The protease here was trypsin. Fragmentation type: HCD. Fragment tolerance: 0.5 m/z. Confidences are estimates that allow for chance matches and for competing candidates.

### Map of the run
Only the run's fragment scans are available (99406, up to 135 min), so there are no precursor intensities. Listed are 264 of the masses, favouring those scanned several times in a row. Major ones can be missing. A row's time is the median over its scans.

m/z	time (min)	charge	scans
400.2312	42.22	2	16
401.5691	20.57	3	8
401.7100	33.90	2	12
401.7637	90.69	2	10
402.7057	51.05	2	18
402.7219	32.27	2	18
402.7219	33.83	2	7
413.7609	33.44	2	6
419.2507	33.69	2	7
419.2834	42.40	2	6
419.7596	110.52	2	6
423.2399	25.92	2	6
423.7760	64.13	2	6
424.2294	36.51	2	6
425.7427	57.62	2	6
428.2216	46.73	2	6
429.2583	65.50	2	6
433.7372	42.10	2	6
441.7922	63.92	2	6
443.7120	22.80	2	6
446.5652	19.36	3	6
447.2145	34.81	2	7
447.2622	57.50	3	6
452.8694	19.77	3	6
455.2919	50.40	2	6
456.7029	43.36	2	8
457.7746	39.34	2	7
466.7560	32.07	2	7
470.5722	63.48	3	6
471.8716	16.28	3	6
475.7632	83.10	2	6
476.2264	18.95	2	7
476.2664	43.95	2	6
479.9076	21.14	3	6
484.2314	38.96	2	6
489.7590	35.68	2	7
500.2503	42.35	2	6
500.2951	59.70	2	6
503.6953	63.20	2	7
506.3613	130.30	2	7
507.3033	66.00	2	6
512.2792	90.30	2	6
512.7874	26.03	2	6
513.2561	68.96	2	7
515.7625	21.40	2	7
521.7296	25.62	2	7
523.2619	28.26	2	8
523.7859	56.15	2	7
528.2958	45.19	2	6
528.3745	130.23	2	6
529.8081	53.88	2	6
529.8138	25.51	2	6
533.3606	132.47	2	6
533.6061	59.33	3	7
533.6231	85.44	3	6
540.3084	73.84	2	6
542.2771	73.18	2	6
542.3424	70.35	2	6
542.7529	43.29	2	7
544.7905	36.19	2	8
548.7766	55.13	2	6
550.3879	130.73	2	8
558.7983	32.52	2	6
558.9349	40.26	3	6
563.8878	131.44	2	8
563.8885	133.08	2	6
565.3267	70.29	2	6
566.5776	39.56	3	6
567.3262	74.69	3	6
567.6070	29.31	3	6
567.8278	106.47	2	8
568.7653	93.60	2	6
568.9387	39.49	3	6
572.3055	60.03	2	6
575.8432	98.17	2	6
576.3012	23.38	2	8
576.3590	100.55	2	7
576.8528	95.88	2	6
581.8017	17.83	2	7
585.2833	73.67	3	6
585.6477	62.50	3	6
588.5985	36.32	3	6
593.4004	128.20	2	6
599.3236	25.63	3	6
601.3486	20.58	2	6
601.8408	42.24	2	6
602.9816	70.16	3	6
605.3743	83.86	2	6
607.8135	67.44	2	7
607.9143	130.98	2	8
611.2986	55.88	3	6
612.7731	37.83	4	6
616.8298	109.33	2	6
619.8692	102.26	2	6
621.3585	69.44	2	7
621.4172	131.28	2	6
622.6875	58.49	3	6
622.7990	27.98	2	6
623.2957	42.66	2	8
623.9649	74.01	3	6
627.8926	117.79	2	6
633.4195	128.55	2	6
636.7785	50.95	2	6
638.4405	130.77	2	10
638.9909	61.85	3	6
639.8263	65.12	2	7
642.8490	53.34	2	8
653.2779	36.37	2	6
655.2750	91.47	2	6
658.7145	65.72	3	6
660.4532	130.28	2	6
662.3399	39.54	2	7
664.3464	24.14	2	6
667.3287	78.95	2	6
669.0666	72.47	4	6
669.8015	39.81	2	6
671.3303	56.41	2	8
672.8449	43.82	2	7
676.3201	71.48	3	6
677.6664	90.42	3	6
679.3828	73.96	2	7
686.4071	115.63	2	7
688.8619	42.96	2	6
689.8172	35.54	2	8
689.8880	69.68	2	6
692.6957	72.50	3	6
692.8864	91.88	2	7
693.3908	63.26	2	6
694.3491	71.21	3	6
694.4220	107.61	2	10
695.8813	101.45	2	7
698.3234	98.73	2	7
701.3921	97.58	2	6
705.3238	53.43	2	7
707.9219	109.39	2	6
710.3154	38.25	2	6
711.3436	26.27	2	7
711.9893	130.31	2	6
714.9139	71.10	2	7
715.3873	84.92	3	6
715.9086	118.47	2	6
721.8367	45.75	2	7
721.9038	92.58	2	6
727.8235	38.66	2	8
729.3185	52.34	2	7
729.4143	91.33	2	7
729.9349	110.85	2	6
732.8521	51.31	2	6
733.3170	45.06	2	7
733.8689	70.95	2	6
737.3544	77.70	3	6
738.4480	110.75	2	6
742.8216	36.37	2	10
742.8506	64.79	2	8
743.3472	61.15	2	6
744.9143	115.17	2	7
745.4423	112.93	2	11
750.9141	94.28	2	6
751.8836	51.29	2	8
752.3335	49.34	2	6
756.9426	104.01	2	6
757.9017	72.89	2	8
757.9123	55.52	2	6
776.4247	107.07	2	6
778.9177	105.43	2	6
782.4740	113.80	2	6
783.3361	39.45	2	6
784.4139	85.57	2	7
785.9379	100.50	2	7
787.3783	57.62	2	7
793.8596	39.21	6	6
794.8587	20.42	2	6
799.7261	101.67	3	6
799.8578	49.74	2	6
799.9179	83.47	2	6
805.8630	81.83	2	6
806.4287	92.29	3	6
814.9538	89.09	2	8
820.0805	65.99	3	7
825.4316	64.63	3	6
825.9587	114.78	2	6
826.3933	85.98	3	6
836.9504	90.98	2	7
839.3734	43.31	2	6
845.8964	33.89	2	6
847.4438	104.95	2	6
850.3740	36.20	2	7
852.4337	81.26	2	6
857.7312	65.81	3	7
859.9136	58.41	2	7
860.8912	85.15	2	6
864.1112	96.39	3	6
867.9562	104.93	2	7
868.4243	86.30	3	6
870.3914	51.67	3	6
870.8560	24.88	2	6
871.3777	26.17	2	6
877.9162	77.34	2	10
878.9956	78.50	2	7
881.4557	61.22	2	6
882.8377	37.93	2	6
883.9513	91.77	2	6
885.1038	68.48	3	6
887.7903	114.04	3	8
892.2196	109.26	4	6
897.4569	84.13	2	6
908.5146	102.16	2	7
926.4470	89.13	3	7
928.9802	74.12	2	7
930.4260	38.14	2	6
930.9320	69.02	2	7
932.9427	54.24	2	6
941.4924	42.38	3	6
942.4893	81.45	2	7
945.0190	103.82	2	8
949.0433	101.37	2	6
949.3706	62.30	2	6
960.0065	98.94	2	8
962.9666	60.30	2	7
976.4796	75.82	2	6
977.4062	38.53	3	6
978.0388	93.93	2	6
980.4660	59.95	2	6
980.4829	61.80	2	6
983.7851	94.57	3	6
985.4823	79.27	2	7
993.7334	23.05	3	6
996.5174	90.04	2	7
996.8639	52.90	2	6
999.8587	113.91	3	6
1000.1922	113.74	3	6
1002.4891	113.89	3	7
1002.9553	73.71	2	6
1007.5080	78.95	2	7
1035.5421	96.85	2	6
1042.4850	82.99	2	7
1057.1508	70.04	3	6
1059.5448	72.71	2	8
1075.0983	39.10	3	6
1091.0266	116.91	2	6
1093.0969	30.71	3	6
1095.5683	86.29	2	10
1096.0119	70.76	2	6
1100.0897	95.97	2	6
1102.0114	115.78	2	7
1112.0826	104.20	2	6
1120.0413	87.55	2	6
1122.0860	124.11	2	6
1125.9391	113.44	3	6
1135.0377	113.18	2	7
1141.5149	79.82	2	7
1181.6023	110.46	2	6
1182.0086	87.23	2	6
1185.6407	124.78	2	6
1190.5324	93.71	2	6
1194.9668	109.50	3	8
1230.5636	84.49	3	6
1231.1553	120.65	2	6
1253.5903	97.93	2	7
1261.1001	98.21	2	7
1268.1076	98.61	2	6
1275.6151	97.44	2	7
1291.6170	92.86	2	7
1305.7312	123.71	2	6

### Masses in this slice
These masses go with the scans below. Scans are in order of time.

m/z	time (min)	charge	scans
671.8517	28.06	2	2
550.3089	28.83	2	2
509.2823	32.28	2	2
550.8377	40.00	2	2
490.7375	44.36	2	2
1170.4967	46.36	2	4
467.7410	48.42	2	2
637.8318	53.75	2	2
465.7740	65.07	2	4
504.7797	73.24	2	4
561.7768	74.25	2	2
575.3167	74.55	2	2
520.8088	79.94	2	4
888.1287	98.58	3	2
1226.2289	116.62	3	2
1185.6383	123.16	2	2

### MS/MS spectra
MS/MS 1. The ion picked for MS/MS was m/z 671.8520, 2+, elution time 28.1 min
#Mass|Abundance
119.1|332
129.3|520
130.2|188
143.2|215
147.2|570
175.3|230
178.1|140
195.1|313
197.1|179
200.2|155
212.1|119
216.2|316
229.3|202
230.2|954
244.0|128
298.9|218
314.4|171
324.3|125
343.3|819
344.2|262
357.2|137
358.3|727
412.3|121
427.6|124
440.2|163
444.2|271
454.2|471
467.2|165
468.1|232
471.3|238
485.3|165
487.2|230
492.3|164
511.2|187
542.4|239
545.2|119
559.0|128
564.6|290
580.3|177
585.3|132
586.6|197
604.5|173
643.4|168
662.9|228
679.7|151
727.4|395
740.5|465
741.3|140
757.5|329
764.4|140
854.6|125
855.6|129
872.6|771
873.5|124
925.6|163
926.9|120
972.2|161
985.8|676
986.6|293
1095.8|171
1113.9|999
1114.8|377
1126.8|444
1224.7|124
Match: TQQLDQSAQPVK
Match probability: 99%
Annotated peaks:
m/z 147.2: y1
m/z 229.3: y2-17
m/z 230.2: b2
m/z 343.3: y3
m/z 358.3: b3
m/z 471.3: y4 or b4
m/z 542.4: y5
m/z 662.9: p-18(2+)
m/z 740.5: y7-17
m/z 741.3: y7-17 isotope
m/z 757.5: y7
m/z 872.6: y8
m/z 873.5: y8 isotope
m/z 985.8: y9
m/z 986.6: y9 isotope
m/z 1113.9: y10
m/z 1114.8: y10 isotope
m/z 1224.7: y11-17

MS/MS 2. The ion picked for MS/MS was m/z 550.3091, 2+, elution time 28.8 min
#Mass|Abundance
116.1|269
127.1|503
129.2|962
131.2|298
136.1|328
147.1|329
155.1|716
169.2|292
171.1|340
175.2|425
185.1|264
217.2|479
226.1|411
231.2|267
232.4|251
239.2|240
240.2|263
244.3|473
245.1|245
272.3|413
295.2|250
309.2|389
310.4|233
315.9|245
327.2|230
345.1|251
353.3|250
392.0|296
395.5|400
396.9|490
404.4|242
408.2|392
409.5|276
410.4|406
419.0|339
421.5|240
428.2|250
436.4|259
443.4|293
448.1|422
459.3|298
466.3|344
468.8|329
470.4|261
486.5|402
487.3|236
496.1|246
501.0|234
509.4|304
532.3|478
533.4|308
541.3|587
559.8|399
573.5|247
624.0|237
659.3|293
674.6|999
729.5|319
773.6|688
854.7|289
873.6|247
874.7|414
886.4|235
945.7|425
Match: GPATVTGQQLK
Match probability: 99%
Annotated peaks:
m/z 127.1: a2
m/z 129.2: y1-18
m/z 147.1: y1
m/z 155.1: b2
m/z 226.1: b3
m/z 327.2: b4
m/z 541.3: p-18(2+)
m/z 573.5: y5
m/z 674.6: y6
m/z 773.6: y7
m/z 874.7: y8
m/z 945.7: y9

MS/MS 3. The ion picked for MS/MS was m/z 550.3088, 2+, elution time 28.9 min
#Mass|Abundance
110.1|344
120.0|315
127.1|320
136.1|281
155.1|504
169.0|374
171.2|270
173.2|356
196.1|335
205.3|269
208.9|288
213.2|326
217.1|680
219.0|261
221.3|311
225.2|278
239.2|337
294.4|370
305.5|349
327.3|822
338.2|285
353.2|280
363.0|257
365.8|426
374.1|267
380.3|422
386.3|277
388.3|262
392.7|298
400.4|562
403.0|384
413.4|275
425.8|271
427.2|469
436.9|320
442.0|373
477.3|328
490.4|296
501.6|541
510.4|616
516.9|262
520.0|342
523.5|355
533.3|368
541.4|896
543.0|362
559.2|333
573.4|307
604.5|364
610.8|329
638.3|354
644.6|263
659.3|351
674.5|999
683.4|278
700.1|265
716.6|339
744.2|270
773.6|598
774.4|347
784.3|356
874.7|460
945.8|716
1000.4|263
Same precursor as scan 2 and at about the same time. The peaks in common include that scan's b2, b4, y5, y6, y7, y8 and y9.
Match: GPATVTGQQLK
Match probability: 99%
Annotated peaks:
m/z 127.1: a2
m/z 155.1: b2
m/z 327.3: b4
m/z 388.3: y3
m/z 541.4: p-18(2+)
m/z 573.4: y5
m/z 674.5: y6
m/z 773.6: y7
m/z 874.7: y8
m/z 945.8: y9

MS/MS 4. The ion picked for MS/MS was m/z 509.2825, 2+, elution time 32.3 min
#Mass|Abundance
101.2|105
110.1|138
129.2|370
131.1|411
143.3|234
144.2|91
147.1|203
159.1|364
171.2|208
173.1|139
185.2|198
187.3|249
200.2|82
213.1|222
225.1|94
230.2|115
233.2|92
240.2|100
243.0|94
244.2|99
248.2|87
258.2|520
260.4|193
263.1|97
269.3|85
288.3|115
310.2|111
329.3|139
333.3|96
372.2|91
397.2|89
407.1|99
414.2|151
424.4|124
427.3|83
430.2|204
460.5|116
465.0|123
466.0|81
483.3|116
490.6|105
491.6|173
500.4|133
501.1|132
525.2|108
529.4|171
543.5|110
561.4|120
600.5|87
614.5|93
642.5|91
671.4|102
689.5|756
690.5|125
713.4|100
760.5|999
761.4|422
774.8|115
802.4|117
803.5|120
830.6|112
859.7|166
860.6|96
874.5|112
Match: SAVAGATAEIK
Match probability: 99%
Annotated peaks:
m/z 129.2: y1-18
m/z 131.1: a2
m/z 147.1: y1
m/z 159.1: b2
m/z 230.2: a3
m/z 240.2: b3-18
m/z 258.2: b3
m/z 260.4: y2
m/z 329.3: b4
m/z 460.5: y4
m/z 500.4: p-18(2+)
m/z 561.4: y5
m/z 689.5: y7
m/z 690.5: y7 isotope
m/z 760.5: y8
m/z 761.4: y8 isotope
m/z 859.7: y9
m/z 860.6: y9 isotope

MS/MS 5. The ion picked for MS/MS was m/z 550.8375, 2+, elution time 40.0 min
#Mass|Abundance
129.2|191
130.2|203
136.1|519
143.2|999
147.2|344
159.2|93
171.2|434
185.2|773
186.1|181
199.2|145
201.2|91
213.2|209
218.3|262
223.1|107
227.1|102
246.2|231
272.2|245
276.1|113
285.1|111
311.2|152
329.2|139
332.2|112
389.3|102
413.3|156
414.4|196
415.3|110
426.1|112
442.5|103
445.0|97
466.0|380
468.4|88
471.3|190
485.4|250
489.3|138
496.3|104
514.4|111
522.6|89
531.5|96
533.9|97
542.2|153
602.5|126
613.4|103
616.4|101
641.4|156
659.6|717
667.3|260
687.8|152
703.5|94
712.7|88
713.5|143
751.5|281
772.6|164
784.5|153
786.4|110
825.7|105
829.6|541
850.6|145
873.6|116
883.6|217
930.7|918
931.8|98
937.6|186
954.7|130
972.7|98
Match: VAKSQVVIEK
Match probability: 75%
Annotated peaks:
m/z 129.2: y1-18
m/z 130.2: y1-17
m/z 143.2: a2
m/z 147.2: y1
m/z 171.2: b2
m/z 276.1: y2
m/z 389.3: y3
m/z 466.0: y8(2+)
m/z 471.3: y4-17
m/z 496.3: b5-18
m/z 514.4: b5
m/z 542.2: p-18(2+)
m/z 613.4: b6
m/z 712.7: b7
m/z 784.5: y7-18
m/z 825.7: b8
m/z 930.7: y8
m/z 931.8: y8 isotope
m/z 937.6: b9-17
m/z 954.7: b9

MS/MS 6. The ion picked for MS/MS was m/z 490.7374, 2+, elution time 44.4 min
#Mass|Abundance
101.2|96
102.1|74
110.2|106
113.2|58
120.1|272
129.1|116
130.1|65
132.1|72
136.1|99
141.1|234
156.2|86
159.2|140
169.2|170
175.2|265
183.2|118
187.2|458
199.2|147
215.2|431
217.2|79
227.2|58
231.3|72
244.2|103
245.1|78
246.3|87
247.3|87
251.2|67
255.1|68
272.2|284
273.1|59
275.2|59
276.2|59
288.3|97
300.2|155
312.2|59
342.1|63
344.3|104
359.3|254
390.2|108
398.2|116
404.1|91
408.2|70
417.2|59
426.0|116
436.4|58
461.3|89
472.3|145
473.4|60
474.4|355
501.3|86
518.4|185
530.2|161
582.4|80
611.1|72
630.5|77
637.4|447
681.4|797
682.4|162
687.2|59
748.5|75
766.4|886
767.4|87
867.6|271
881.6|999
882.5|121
Match: VDEYDALR
Match probability: 99%
Annotated peaks:
m/z 136.1: Imm-Y
m/z 175.2: y1
m/z 187.2: a2
m/z 215.2: b2
m/z 288.3: y2
m/z 344.3: b3
m/z 359.3: y3
m/z 474.4: y4
m/z 637.4: y5
m/z 748.5: y6-18
m/z 766.4: y6
m/z 767.4: y6 isotope
m/z 881.6: y7
m/z 882.5: y7 isotope

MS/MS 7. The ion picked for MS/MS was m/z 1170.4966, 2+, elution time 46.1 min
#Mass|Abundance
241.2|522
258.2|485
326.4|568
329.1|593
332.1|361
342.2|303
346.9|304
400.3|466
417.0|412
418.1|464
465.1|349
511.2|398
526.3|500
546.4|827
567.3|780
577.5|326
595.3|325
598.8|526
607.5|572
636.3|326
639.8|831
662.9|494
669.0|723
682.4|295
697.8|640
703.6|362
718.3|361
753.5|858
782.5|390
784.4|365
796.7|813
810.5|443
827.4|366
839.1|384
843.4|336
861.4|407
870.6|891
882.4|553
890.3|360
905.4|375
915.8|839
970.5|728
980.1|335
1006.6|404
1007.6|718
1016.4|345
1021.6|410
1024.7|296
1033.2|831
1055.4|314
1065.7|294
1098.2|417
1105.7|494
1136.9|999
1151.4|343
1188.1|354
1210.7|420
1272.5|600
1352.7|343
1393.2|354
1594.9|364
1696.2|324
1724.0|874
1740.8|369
Match: GGHEDVSAGPVEEQSDEAQAAEQ
Match probability: 99%
Annotated peaks:
m/z 418.1: y4
m/z 546.4: y5
m/z 595.3: b6
m/z 682.4: b7
m/z 753.5: b8
m/z 810.5: b9
m/z 861.4: y8
m/z 1006.6: b11
m/z 1594.9: b16
m/z 1724.0: b17

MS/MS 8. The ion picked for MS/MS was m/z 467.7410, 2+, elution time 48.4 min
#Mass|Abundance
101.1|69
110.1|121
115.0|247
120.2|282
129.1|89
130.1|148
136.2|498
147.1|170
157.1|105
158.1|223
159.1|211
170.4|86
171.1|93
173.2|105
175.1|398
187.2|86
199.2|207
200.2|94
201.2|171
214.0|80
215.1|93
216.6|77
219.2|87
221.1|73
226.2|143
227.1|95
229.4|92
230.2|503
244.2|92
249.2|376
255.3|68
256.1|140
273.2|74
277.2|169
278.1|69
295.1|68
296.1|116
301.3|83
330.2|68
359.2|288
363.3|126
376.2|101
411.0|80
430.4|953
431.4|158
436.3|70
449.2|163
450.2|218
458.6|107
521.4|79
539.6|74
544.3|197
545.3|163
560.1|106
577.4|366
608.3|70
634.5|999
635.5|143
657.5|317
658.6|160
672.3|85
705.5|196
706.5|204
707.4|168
Match: GGDAGFAALR
Match probability: 99%
Annotated peaks:
m/z 115.0: b2
m/z 120.2: Imm-F
m/z 158.1: y1-17
m/z 175.1: y1
m/z 230.2: b3
m/z 273.2: a4
m/z 330.2: a5
m/z 359.2: y3
m/z 411.0: y8(2+)
m/z 430.4: y4
m/z 431.4: y4 isotope
m/z 577.4: y5
m/z 634.5: y6
m/z 635.5: y6 isotope
m/z 705.5: y7

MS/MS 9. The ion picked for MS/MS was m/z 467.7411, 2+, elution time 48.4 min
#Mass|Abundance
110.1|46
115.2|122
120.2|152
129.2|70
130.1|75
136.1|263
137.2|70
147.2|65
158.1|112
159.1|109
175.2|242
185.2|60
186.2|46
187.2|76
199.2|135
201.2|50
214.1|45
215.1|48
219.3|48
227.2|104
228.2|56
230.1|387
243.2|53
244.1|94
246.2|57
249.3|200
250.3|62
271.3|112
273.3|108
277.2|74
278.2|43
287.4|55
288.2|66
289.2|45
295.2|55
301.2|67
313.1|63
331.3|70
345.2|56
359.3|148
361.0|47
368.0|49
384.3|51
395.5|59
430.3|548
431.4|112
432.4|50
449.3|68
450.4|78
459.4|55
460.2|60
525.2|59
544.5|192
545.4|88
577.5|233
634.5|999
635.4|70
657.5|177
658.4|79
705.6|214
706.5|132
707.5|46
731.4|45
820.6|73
The same precursor as scan 8 and at about the same time. The peaks in common include that scan's b2, b3, y1, y3, y4, y5, y6 and y7.
Match: GGDAGFAALR
Match probability: 99%
Annotated peaks:
m/z 115.2: b2
m/z 120.2: Imm-F
m/z 158.1: y1-17
m/z 175.2: y1
m/z 230.1: b3
m/z 271.3: y2-17
m/z 273.3: a4
m/z 288.2: y2
m/z 301.2: b4
m/z 359.3: y3
m/z 430.3: y4
m/z 431.4: y4 isotope
m/z 577.5: y5
m/z 634.5: y6
m/z 635.4: y6 isotope
m/z 705.6: y7
m/z 820.6: y8

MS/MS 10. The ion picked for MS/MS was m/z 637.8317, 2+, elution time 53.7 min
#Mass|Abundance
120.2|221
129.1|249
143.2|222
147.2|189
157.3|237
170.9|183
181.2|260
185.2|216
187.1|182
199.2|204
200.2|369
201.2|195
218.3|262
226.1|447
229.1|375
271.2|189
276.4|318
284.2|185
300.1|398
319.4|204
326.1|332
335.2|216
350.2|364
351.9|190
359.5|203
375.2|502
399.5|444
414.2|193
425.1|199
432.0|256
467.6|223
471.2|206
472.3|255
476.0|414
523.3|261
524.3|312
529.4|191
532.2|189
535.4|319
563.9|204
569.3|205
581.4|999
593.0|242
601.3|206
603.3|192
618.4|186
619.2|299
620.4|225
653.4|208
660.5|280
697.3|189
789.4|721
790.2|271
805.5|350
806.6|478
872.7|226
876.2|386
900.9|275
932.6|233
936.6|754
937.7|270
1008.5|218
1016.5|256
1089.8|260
Match: IPQFGQQTPMK
Match probability: 99%
Annotated peaks:
m/z 120.2: Imm-F
m/z 129.1: y1-18
m/z 147.2: y1
m/z 375.2: y3
m/z 476.0: y4
m/z 581.4: y10(2+)
m/z 653.4: b6-18
m/z 789.4: y7
m/z 936.6: y8
m/z 937.7: y8 isotope

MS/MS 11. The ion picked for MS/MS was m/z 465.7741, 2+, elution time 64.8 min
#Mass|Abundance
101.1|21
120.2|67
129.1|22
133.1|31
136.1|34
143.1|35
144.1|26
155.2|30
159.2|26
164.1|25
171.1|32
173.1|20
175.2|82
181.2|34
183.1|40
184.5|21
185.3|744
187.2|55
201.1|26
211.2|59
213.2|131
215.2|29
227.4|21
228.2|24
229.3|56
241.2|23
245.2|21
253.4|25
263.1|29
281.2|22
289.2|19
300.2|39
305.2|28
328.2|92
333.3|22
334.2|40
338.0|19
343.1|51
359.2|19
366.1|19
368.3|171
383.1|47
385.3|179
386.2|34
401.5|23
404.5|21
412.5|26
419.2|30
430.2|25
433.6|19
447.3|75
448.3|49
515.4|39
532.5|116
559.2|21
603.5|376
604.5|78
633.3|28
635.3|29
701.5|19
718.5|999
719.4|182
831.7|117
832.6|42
Match: VIDAFPIR
Match probability: 99%
Annotated peaks:
m/z 120.2: Imm-F
m/z 175.2: y1
m/z 185.3: a2
m/z 213.2: b2
m/z 328.2: b3
m/z 368.3: y3-17
m/z 385.3: y3
m/z 386.2: y3 isotope
m/z 515.4: y4-17
m/z 532.5: y4
m/z 603.5: y5
m/z 604.5: y5 isotope
m/z 718.5: y6
m/z 719.4: y6 isotope
m/z 831.7: y7
m/z 832.6: y7 isotope

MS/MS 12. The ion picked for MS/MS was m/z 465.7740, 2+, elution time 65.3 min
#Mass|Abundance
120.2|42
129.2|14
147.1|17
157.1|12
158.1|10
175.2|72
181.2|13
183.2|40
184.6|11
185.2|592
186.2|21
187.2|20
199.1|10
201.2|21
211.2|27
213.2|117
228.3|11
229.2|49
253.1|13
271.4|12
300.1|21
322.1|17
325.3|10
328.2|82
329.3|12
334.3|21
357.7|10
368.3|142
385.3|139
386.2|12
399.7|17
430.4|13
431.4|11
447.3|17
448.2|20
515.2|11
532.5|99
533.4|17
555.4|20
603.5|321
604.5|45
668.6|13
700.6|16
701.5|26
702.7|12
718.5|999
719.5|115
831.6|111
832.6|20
The same precursor as scan 11. Shared peaks include scan 11's b2, b3, y1, y3, y4, y5, y6 and y7.
Match: VIDAFPIR
Match probability: 99%
Annotated peaks:
m/z 120.2: Imm-F
m/z 175.2: y1
m/z 185.2: a2
m/z 213.2: b2
m/z 328.2: b3
m/z 368.3: y3-17
m/z 385.3: y3
m/z 386.2: y3 isotope
m/z 532.5: y4
m/z 533.4: y4 isotope
m/z 603.5: y5
m/z 604.5: y5 isotope
m/z 701.5: y6-17
m/z 718.5: y6
m/z 719.5: y6 isotope
m/z 831.6: y7
m/z 832.6: y7 isotope

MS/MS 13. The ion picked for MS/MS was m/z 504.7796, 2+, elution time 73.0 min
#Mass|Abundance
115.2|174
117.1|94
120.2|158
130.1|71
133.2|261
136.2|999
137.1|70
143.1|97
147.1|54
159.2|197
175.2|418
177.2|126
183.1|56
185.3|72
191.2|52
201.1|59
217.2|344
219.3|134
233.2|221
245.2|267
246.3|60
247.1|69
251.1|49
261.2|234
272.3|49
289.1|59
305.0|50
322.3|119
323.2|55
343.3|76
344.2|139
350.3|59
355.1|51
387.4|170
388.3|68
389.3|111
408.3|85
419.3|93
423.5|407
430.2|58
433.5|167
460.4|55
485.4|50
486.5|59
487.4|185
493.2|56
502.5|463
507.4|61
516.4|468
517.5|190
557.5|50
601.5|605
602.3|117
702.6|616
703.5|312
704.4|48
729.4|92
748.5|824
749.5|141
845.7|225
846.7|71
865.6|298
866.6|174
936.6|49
Match: YPFVLVDR
Match probability: 99%
Annotated peaks:
m/z 120.2: Imm-F
m/z 175.2: y1
m/z 233.2: a2
m/z 261.2: b2
m/z 389.3: y3
m/z 408.3: b3
m/z 423.5: y7(2+)
m/z 485.4: y4-17
m/z 502.5: y4
m/z 507.4: b4
m/z 601.5: y5
m/z 602.3: y5 isotope
m/z 748.5: y6
m/z 749.5: y6 isotope
m/z 845.7: y7
m/z 846.7: y7 isotope

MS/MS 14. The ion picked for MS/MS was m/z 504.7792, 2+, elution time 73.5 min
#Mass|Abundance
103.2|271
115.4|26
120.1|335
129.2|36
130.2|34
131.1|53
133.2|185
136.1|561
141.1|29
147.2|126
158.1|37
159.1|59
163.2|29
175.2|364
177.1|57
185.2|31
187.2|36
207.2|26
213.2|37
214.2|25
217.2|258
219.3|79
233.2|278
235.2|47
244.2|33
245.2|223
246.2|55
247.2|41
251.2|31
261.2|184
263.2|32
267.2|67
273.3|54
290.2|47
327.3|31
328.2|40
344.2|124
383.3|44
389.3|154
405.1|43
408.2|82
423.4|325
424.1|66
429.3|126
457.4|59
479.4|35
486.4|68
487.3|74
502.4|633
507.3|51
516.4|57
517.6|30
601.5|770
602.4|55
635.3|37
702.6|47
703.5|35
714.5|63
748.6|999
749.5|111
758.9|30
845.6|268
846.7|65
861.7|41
Same precursor as scan 13. Shared peaks include that scan's b4, y1, y3, y4, y5, y6, y7 and y7(2+).
Match: YPFVLVDR
Match probability: 99%
Annotated peaks:
m/z 120.1: Imm-F
m/z 158.1: y1-17
m/z 175.2: y1
m/z 233.2: a2
m/z 261.2: b2
m/z 273.3: y2-17
m/z 290.2: y2
m/z 389.3: y3
m/z 408.2: b3
m/z 423.4: y7(2+)
m/z 502.4: y4
m/z 507.3: b4
m/z 601.5: y5
m/z 748.6: y6
m/z 749.5: y6 isotope
m/z 845.6: y7
m/z 846.7: y7 isotope

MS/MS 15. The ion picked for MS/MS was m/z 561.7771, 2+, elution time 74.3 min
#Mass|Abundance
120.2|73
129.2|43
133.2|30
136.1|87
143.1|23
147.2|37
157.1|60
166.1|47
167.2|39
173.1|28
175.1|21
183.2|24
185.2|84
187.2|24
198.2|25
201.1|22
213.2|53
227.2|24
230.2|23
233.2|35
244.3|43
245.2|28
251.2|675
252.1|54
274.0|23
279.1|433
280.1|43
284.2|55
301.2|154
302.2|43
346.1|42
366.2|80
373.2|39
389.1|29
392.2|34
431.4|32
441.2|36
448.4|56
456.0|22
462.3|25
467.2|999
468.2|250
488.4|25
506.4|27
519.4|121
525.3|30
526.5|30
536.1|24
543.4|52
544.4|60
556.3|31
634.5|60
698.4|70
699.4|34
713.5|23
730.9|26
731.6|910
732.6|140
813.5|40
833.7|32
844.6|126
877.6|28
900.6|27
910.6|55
Match: no confident match

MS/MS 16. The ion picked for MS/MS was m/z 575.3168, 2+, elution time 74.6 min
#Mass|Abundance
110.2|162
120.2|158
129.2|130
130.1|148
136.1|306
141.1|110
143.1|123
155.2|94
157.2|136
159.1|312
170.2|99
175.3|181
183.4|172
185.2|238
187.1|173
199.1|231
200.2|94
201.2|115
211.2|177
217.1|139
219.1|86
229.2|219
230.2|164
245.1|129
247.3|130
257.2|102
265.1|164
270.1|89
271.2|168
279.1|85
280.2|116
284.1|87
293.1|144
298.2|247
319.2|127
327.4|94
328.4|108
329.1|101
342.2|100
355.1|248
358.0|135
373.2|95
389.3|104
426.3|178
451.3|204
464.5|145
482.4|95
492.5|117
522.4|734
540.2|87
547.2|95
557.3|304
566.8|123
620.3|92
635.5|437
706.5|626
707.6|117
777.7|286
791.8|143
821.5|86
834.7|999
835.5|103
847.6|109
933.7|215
Match: ESVGAAIAYLR
Match probability: 99%
Annotated peaks:
m/z 136.1: Imm-Y
m/z 157.2: y1-18
m/z 175.3: y1
m/z 199.1: b2-18
m/z 217.1: b2
m/z 298.2: b3-18
m/z 373.2: b4
m/z 426.3: b5-18
m/z 451.3: y3
m/z 522.4: y4
m/z 635.5: y5
m/z 706.5: y6
m/z 707.6: y6 isotope
m/z 777.7: y7
m/z 834.7: y8
m/z 835.5: y8 isotope
m/z 933.7: y9

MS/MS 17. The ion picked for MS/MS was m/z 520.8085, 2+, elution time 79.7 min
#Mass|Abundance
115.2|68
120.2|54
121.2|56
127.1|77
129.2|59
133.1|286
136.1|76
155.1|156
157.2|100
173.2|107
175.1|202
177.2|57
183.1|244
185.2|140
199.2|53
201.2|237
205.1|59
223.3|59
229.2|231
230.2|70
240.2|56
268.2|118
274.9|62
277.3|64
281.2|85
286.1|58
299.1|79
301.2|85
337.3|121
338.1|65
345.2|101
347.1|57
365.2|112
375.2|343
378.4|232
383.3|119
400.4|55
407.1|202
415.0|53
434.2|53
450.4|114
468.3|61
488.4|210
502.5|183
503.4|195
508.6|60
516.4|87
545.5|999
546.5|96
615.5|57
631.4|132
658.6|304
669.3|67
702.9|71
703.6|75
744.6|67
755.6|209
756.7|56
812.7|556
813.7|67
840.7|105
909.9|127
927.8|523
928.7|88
Match: LDGPLGLSLR
Match probability: 99%
Annotated peaks:
m/z 157.2: y1-18
m/z 175.1: y1
m/z 201.2: a2
m/z 229.2: b2
m/z 268.2: b3-18
m/z 286.1: b3
m/z 365.2: b4-18
m/z 375.2: y3
m/z 378.4: y7(2+)
m/z 383.3: b4
m/z 407.1: y8(2+)
m/z 468.3: a5
m/z 488.4: y4
m/z 545.5: y5
m/z 546.5: y5 isotope
m/z 658.6: y6
m/z 755.6: y7
m/z 756.7: y7 isotope
m/z 812.7: y8
m/z 813.7: y8 isotope
m/z 927.8: y9
m/z 928.7: y9 isotope

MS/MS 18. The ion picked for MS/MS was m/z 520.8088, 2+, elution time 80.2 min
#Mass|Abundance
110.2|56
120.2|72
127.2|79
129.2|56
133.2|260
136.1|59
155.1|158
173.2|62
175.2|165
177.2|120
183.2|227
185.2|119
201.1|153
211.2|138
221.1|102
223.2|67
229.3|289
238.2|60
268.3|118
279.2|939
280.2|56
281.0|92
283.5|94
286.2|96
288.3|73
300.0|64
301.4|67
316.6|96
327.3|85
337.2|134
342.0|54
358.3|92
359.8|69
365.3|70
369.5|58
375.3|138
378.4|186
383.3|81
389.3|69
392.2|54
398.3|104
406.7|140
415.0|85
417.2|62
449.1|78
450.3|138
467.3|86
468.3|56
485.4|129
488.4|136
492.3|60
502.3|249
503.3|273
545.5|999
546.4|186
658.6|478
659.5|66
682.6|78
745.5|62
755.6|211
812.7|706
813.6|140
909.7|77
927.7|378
Same precursor as scan 17. Recurring here: that scan's y3, y4, y5, y6, y7, y7(2+), y8 and y9.
Match: LDGPLGLSLR
Match probability: 99%
Annotated peaks:
m/z 175.2: y1
m/z 201.1: a2
m/z 211.2: b2-18
m/z 229.3: b2
m/z 268.3: b3-18
m/z 286.2: b3
m/z 288.3: y2
m/z 358.3: y3-17
m/z 365.3: b4-18
m/z 375.3: y3
m/z 378.4: y7(2+)
m/z 383.3: b4
m/z 488.4: y4
m/z 545.5: y5
m/z 546.4: y5 isotope
m/z 658.6: y6
m/z 659.5: y6 isotope
m/z 755.6: y7
m/z 812.7: y8
m/z 813.6: y8 isotope
m/z 909.7: y9-18
m/z 927.7: y9

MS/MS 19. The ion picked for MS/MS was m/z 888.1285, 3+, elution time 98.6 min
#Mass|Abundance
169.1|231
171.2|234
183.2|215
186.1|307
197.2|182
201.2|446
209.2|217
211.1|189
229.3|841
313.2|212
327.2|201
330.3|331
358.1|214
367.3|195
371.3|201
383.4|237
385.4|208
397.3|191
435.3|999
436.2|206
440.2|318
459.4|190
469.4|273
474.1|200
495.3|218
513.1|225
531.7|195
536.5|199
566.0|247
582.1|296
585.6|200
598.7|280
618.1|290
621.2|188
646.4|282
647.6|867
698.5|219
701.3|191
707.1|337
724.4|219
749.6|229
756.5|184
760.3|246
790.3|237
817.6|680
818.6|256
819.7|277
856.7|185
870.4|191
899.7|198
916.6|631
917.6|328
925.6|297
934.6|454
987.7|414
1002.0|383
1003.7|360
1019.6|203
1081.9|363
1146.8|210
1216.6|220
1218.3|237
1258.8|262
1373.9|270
Match: EVEEVLTSHPAVLEAAAVGLPDPYR
Match probability: 99%
Annotated peaks:
m/z 201.2: a2
m/z 229.3: b2
m/z 330.3: a3
m/z 435.3: y3
m/z 436.2: y3 isotope
m/z 469.4: b4-18
m/z 513.1: b9(2+)
m/z 646.4: b12(2+)
m/z 647.6: y5
m/z 817.6: y7
m/z 818.6: y7 isotope
m/z 899.7: y8-17
m/z 916.6: y8
m/z 917.6: y8 isotope
m/z 987.7: y9
m/z 1258.8: y12

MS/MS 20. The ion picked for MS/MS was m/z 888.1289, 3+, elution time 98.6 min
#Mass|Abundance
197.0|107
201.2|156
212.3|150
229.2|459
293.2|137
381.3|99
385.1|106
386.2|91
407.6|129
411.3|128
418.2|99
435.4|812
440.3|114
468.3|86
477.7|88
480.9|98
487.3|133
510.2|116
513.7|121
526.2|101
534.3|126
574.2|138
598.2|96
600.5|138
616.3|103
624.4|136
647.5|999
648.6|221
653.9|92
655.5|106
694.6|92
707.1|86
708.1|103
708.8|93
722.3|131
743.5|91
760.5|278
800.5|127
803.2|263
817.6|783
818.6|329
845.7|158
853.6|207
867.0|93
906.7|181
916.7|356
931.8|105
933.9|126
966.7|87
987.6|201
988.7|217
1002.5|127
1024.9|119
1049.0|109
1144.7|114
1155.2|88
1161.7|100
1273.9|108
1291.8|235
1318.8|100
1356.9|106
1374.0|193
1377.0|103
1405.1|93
The same precursor as scan 19 and at about the same time. Shared peaks include that scan's b2, y3, y5, y7, y8 and y9.
Match: EVEEVLTSHPAVLEAAAVGLPDPYR
Match probability: 98%
Annotated peaks:
m/z 201.2: a2
m/z 229.2: b2
m/z 435.4: y3
m/z 487.3: b4
m/z 647.5: y5
m/z 648.6: y5 isotope
m/z 743.5: y6-17
m/z 760.5: y6
m/z 800.5: b7
m/z 803.2: b15(2+)
m/z 817.6: y7
m/z 818.6: y7 isotope
m/z 916.7: y8
m/z 987.6: y9
m/z 1291.8: b12

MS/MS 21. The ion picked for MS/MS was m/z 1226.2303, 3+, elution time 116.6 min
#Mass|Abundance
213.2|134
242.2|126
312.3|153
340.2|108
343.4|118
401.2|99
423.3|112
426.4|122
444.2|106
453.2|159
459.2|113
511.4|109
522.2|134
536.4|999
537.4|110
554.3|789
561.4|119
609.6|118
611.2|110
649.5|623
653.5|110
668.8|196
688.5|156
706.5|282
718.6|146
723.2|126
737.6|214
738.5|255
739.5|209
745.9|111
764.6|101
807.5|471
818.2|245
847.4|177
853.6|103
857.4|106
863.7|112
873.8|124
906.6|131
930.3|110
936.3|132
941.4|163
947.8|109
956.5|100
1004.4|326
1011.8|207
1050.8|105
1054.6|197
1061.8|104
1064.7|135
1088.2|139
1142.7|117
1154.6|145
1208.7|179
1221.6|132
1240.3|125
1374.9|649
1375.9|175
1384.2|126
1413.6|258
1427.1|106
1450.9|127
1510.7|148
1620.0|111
Match: [Gln->pyro-Glu]-QIDLTLADPEDPDYTPGSYDLPAAAQETPM[Oxidation]TDVK
Match probability: 90%
Annotated peaks:
m/z 312.3: a3
m/z 340.2: b3
m/z 453.2: b4
m/z 536.4: b5-18
m/z 537.4: b5-18 isotope
m/z 554.3: b5
m/z 609.6: y5
m/z 649.5: b6-18
m/z 706.5: y6
m/z 738.5: b7
m/z 807.5: y7
m/z 853.6: b8
m/z 936.3: y8
m/z 956.5: b18(2+)
m/z 1004.4: y19(2+)
m/z 1054.6: y20(2+)
m/z 1064.7: y9
m/z 1374.9: y13
m/z 1375.9: y13 isotope

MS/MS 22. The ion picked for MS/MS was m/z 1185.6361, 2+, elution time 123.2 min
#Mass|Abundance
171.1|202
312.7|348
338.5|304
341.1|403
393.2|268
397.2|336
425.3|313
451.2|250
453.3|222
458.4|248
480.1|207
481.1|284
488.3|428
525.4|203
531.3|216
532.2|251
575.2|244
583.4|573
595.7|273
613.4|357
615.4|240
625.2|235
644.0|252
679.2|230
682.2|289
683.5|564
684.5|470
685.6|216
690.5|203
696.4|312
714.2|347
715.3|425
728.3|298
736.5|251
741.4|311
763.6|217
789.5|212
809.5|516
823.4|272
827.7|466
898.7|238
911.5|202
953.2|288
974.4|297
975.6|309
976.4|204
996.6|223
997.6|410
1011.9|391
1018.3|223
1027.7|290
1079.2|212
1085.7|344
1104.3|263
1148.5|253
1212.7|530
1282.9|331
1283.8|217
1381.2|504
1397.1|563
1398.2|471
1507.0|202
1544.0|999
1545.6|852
Match: unknown

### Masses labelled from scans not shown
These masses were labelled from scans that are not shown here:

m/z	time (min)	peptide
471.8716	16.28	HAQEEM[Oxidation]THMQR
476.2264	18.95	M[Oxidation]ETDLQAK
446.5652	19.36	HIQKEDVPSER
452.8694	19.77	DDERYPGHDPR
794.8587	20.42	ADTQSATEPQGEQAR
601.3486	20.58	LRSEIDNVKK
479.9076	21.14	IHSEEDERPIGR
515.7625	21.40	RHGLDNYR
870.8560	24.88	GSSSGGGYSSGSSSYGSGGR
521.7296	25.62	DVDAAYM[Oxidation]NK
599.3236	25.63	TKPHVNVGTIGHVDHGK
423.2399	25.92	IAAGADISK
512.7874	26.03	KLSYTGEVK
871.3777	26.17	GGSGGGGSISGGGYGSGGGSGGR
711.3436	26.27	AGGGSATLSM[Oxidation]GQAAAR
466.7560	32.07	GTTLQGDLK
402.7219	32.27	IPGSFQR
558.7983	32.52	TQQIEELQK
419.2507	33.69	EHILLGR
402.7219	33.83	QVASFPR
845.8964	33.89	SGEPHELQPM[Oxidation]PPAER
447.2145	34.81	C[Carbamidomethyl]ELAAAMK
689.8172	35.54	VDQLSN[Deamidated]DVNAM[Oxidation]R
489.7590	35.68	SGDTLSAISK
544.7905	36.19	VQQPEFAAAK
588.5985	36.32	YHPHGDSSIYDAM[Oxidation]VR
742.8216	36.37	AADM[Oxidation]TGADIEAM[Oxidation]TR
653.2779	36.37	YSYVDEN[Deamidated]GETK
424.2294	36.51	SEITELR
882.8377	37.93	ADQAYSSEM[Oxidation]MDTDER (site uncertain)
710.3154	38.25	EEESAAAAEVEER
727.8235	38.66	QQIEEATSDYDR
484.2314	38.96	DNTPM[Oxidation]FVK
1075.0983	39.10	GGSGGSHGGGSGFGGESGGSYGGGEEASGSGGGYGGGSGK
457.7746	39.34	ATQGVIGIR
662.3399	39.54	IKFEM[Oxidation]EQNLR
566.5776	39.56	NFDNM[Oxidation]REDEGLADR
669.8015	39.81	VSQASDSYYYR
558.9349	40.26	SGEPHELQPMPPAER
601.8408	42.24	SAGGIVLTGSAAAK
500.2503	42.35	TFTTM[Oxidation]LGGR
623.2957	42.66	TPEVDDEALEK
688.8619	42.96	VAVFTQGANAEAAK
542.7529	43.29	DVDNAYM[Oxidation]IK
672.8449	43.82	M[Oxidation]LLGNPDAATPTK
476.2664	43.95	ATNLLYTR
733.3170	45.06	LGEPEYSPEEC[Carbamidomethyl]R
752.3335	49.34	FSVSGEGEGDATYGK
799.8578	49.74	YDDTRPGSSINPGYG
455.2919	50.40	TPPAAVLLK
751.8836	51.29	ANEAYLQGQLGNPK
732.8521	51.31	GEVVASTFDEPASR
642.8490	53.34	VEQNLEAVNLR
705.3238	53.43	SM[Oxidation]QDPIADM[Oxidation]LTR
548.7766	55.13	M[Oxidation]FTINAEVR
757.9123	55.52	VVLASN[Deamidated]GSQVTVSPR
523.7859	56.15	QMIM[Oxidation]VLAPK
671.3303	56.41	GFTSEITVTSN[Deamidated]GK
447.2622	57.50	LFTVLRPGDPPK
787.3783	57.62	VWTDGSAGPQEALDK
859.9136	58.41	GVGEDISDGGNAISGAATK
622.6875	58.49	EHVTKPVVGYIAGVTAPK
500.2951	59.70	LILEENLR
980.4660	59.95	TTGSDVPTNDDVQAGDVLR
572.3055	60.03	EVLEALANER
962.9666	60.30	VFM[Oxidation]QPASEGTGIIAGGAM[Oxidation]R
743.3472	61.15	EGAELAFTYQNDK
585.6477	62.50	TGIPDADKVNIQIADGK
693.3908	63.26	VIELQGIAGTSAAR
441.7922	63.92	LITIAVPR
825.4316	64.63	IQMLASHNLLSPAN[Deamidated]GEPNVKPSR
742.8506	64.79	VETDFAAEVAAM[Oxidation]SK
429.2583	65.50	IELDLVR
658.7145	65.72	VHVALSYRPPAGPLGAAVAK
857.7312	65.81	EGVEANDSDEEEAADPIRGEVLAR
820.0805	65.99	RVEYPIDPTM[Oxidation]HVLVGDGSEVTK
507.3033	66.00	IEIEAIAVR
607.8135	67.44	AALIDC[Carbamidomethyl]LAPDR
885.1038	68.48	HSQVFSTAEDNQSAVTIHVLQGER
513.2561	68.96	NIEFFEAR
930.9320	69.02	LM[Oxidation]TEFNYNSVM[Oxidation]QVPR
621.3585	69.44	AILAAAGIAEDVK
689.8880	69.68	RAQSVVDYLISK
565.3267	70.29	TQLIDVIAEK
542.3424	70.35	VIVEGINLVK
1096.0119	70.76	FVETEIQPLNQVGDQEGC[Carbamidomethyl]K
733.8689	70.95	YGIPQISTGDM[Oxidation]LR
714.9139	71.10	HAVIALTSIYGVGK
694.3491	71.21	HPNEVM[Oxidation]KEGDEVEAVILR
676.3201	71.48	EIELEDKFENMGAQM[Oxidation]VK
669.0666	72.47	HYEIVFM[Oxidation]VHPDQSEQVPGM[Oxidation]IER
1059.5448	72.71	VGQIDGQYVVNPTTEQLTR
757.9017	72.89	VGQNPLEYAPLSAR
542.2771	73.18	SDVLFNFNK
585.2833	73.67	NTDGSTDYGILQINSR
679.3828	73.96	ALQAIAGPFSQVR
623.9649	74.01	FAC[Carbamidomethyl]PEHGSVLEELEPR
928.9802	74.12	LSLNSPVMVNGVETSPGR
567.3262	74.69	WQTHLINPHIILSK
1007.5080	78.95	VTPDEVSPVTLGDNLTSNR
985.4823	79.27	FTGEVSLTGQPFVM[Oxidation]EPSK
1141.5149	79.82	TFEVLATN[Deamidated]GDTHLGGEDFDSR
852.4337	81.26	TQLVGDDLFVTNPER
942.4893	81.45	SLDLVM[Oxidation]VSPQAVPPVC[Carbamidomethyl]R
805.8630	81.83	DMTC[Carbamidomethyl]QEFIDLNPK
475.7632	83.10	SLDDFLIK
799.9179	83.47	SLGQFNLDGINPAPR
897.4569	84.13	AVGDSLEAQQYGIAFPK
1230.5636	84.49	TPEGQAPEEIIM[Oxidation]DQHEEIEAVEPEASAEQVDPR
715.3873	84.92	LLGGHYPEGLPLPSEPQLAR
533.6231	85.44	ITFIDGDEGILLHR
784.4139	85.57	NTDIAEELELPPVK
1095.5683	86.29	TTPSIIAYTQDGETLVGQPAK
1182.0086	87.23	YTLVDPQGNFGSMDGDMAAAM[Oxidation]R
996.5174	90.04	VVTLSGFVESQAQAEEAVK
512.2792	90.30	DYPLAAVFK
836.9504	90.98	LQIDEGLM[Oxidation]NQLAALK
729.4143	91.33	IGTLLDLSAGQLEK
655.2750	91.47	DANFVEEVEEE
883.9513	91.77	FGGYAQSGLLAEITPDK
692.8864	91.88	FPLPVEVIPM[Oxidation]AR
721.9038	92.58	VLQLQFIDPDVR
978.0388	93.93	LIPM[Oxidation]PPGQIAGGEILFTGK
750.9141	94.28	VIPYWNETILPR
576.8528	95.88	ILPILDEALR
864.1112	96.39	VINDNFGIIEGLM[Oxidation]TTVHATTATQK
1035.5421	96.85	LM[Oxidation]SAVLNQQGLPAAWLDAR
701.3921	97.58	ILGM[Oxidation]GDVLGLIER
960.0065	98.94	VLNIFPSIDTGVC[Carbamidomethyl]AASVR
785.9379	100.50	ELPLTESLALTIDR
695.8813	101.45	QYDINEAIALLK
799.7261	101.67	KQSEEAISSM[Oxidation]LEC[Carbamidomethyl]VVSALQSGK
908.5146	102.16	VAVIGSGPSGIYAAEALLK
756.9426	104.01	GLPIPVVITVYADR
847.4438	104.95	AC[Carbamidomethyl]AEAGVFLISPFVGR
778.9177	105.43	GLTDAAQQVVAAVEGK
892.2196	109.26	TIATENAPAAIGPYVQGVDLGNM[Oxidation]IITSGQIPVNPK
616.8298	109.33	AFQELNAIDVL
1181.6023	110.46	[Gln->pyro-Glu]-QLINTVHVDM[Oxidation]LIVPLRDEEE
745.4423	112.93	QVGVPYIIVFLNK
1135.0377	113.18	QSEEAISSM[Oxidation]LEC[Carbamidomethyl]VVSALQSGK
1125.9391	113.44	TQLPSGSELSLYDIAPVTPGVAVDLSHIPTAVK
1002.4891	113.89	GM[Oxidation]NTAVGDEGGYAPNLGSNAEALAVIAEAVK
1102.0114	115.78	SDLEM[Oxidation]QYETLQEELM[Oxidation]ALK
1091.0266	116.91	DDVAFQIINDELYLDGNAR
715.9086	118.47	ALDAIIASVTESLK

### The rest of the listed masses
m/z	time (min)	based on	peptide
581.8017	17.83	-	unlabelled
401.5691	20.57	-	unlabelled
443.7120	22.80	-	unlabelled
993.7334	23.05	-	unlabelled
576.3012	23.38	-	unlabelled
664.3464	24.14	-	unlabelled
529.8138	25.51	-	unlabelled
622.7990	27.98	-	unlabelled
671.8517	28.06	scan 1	TQQLDQSAQPVK
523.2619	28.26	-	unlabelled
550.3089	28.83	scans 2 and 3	GPATVTGQQLK
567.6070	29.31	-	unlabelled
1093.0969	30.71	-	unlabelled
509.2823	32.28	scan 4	SAVAGATAEIK
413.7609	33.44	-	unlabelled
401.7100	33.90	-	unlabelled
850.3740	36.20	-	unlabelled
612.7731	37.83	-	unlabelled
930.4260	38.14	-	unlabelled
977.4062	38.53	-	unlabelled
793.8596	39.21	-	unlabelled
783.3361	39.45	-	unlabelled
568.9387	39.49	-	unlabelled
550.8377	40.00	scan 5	VAKSQVVIEK (uncertain)
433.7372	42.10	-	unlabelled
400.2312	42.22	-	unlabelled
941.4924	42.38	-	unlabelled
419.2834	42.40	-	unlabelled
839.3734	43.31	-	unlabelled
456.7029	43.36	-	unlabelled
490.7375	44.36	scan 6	VDEYDALR
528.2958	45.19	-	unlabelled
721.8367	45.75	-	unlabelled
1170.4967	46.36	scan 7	GGHEDVSAGPVEEQSDEAQAAEQ
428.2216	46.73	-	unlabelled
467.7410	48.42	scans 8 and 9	GGDAGFAALR
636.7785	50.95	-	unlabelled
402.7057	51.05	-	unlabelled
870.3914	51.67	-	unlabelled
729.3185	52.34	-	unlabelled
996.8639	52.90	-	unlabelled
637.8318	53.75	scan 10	IPQFGQQTPMK
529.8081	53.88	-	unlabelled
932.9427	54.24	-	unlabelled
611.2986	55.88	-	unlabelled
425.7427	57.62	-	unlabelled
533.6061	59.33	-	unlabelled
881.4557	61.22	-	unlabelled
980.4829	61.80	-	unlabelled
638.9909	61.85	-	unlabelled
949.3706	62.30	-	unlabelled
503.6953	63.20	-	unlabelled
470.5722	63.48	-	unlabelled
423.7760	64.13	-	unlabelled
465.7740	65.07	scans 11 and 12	VIDAFPIR
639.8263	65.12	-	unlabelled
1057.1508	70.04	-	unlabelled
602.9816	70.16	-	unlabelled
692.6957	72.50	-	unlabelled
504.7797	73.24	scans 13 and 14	YPFVLVDR
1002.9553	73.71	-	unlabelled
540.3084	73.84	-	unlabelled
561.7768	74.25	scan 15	unlabelled
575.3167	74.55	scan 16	ESVGAAIAYLR
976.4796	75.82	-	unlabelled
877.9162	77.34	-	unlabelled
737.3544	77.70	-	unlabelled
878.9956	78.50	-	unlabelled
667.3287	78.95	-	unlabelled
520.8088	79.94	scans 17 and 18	LDGPLGLSLR
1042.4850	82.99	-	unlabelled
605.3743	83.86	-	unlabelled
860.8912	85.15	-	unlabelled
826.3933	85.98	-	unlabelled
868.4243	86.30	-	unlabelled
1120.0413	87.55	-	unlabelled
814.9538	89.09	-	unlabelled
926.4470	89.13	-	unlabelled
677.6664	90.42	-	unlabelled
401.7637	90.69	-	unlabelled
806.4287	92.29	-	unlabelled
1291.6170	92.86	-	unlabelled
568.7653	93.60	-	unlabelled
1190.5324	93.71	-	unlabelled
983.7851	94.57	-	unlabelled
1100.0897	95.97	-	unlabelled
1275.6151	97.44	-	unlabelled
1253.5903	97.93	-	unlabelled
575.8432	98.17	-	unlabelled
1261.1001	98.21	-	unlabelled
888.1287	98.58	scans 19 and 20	EVEEVLTSHPAVLEAAAVGLPDPYR
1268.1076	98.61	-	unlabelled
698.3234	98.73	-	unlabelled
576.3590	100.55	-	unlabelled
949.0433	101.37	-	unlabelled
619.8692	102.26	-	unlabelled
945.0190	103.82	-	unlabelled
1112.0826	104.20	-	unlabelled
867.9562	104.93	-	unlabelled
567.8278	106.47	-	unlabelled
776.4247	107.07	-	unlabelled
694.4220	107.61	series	likely an ethoxylated polymer, in a series with steps of C2H4O
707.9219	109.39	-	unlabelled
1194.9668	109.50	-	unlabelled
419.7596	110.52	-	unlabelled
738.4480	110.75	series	likely an ethoxylated polymer, in a series with steps of C2H4O
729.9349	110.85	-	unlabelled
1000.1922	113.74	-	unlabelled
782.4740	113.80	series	likely an ethoxylated polymer, in a series with steps of C2H4O
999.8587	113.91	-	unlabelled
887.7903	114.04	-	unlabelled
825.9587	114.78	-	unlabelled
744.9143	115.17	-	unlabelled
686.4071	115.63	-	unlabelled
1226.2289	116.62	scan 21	[Gln->pyro-Glu]-QIDLTLADPEDPDYTPGSYDLPAAAQETPM[Oxidation]TDVK
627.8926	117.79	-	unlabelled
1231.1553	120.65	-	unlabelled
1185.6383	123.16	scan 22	unlabelled
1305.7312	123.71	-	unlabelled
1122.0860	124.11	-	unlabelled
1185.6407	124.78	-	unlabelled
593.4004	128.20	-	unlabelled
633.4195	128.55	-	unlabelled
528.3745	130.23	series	likely an ethoxylated polymer, in a series with steps of C2H4O
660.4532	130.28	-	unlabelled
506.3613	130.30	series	likely an ethoxylated polymer, in a series with steps of C2H4O
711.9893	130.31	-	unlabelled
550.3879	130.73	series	likely an ethoxylated polymer, in a series with steps of C2H4O
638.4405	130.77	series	likely an ethoxylated polymer, in a series with steps of C2H4O
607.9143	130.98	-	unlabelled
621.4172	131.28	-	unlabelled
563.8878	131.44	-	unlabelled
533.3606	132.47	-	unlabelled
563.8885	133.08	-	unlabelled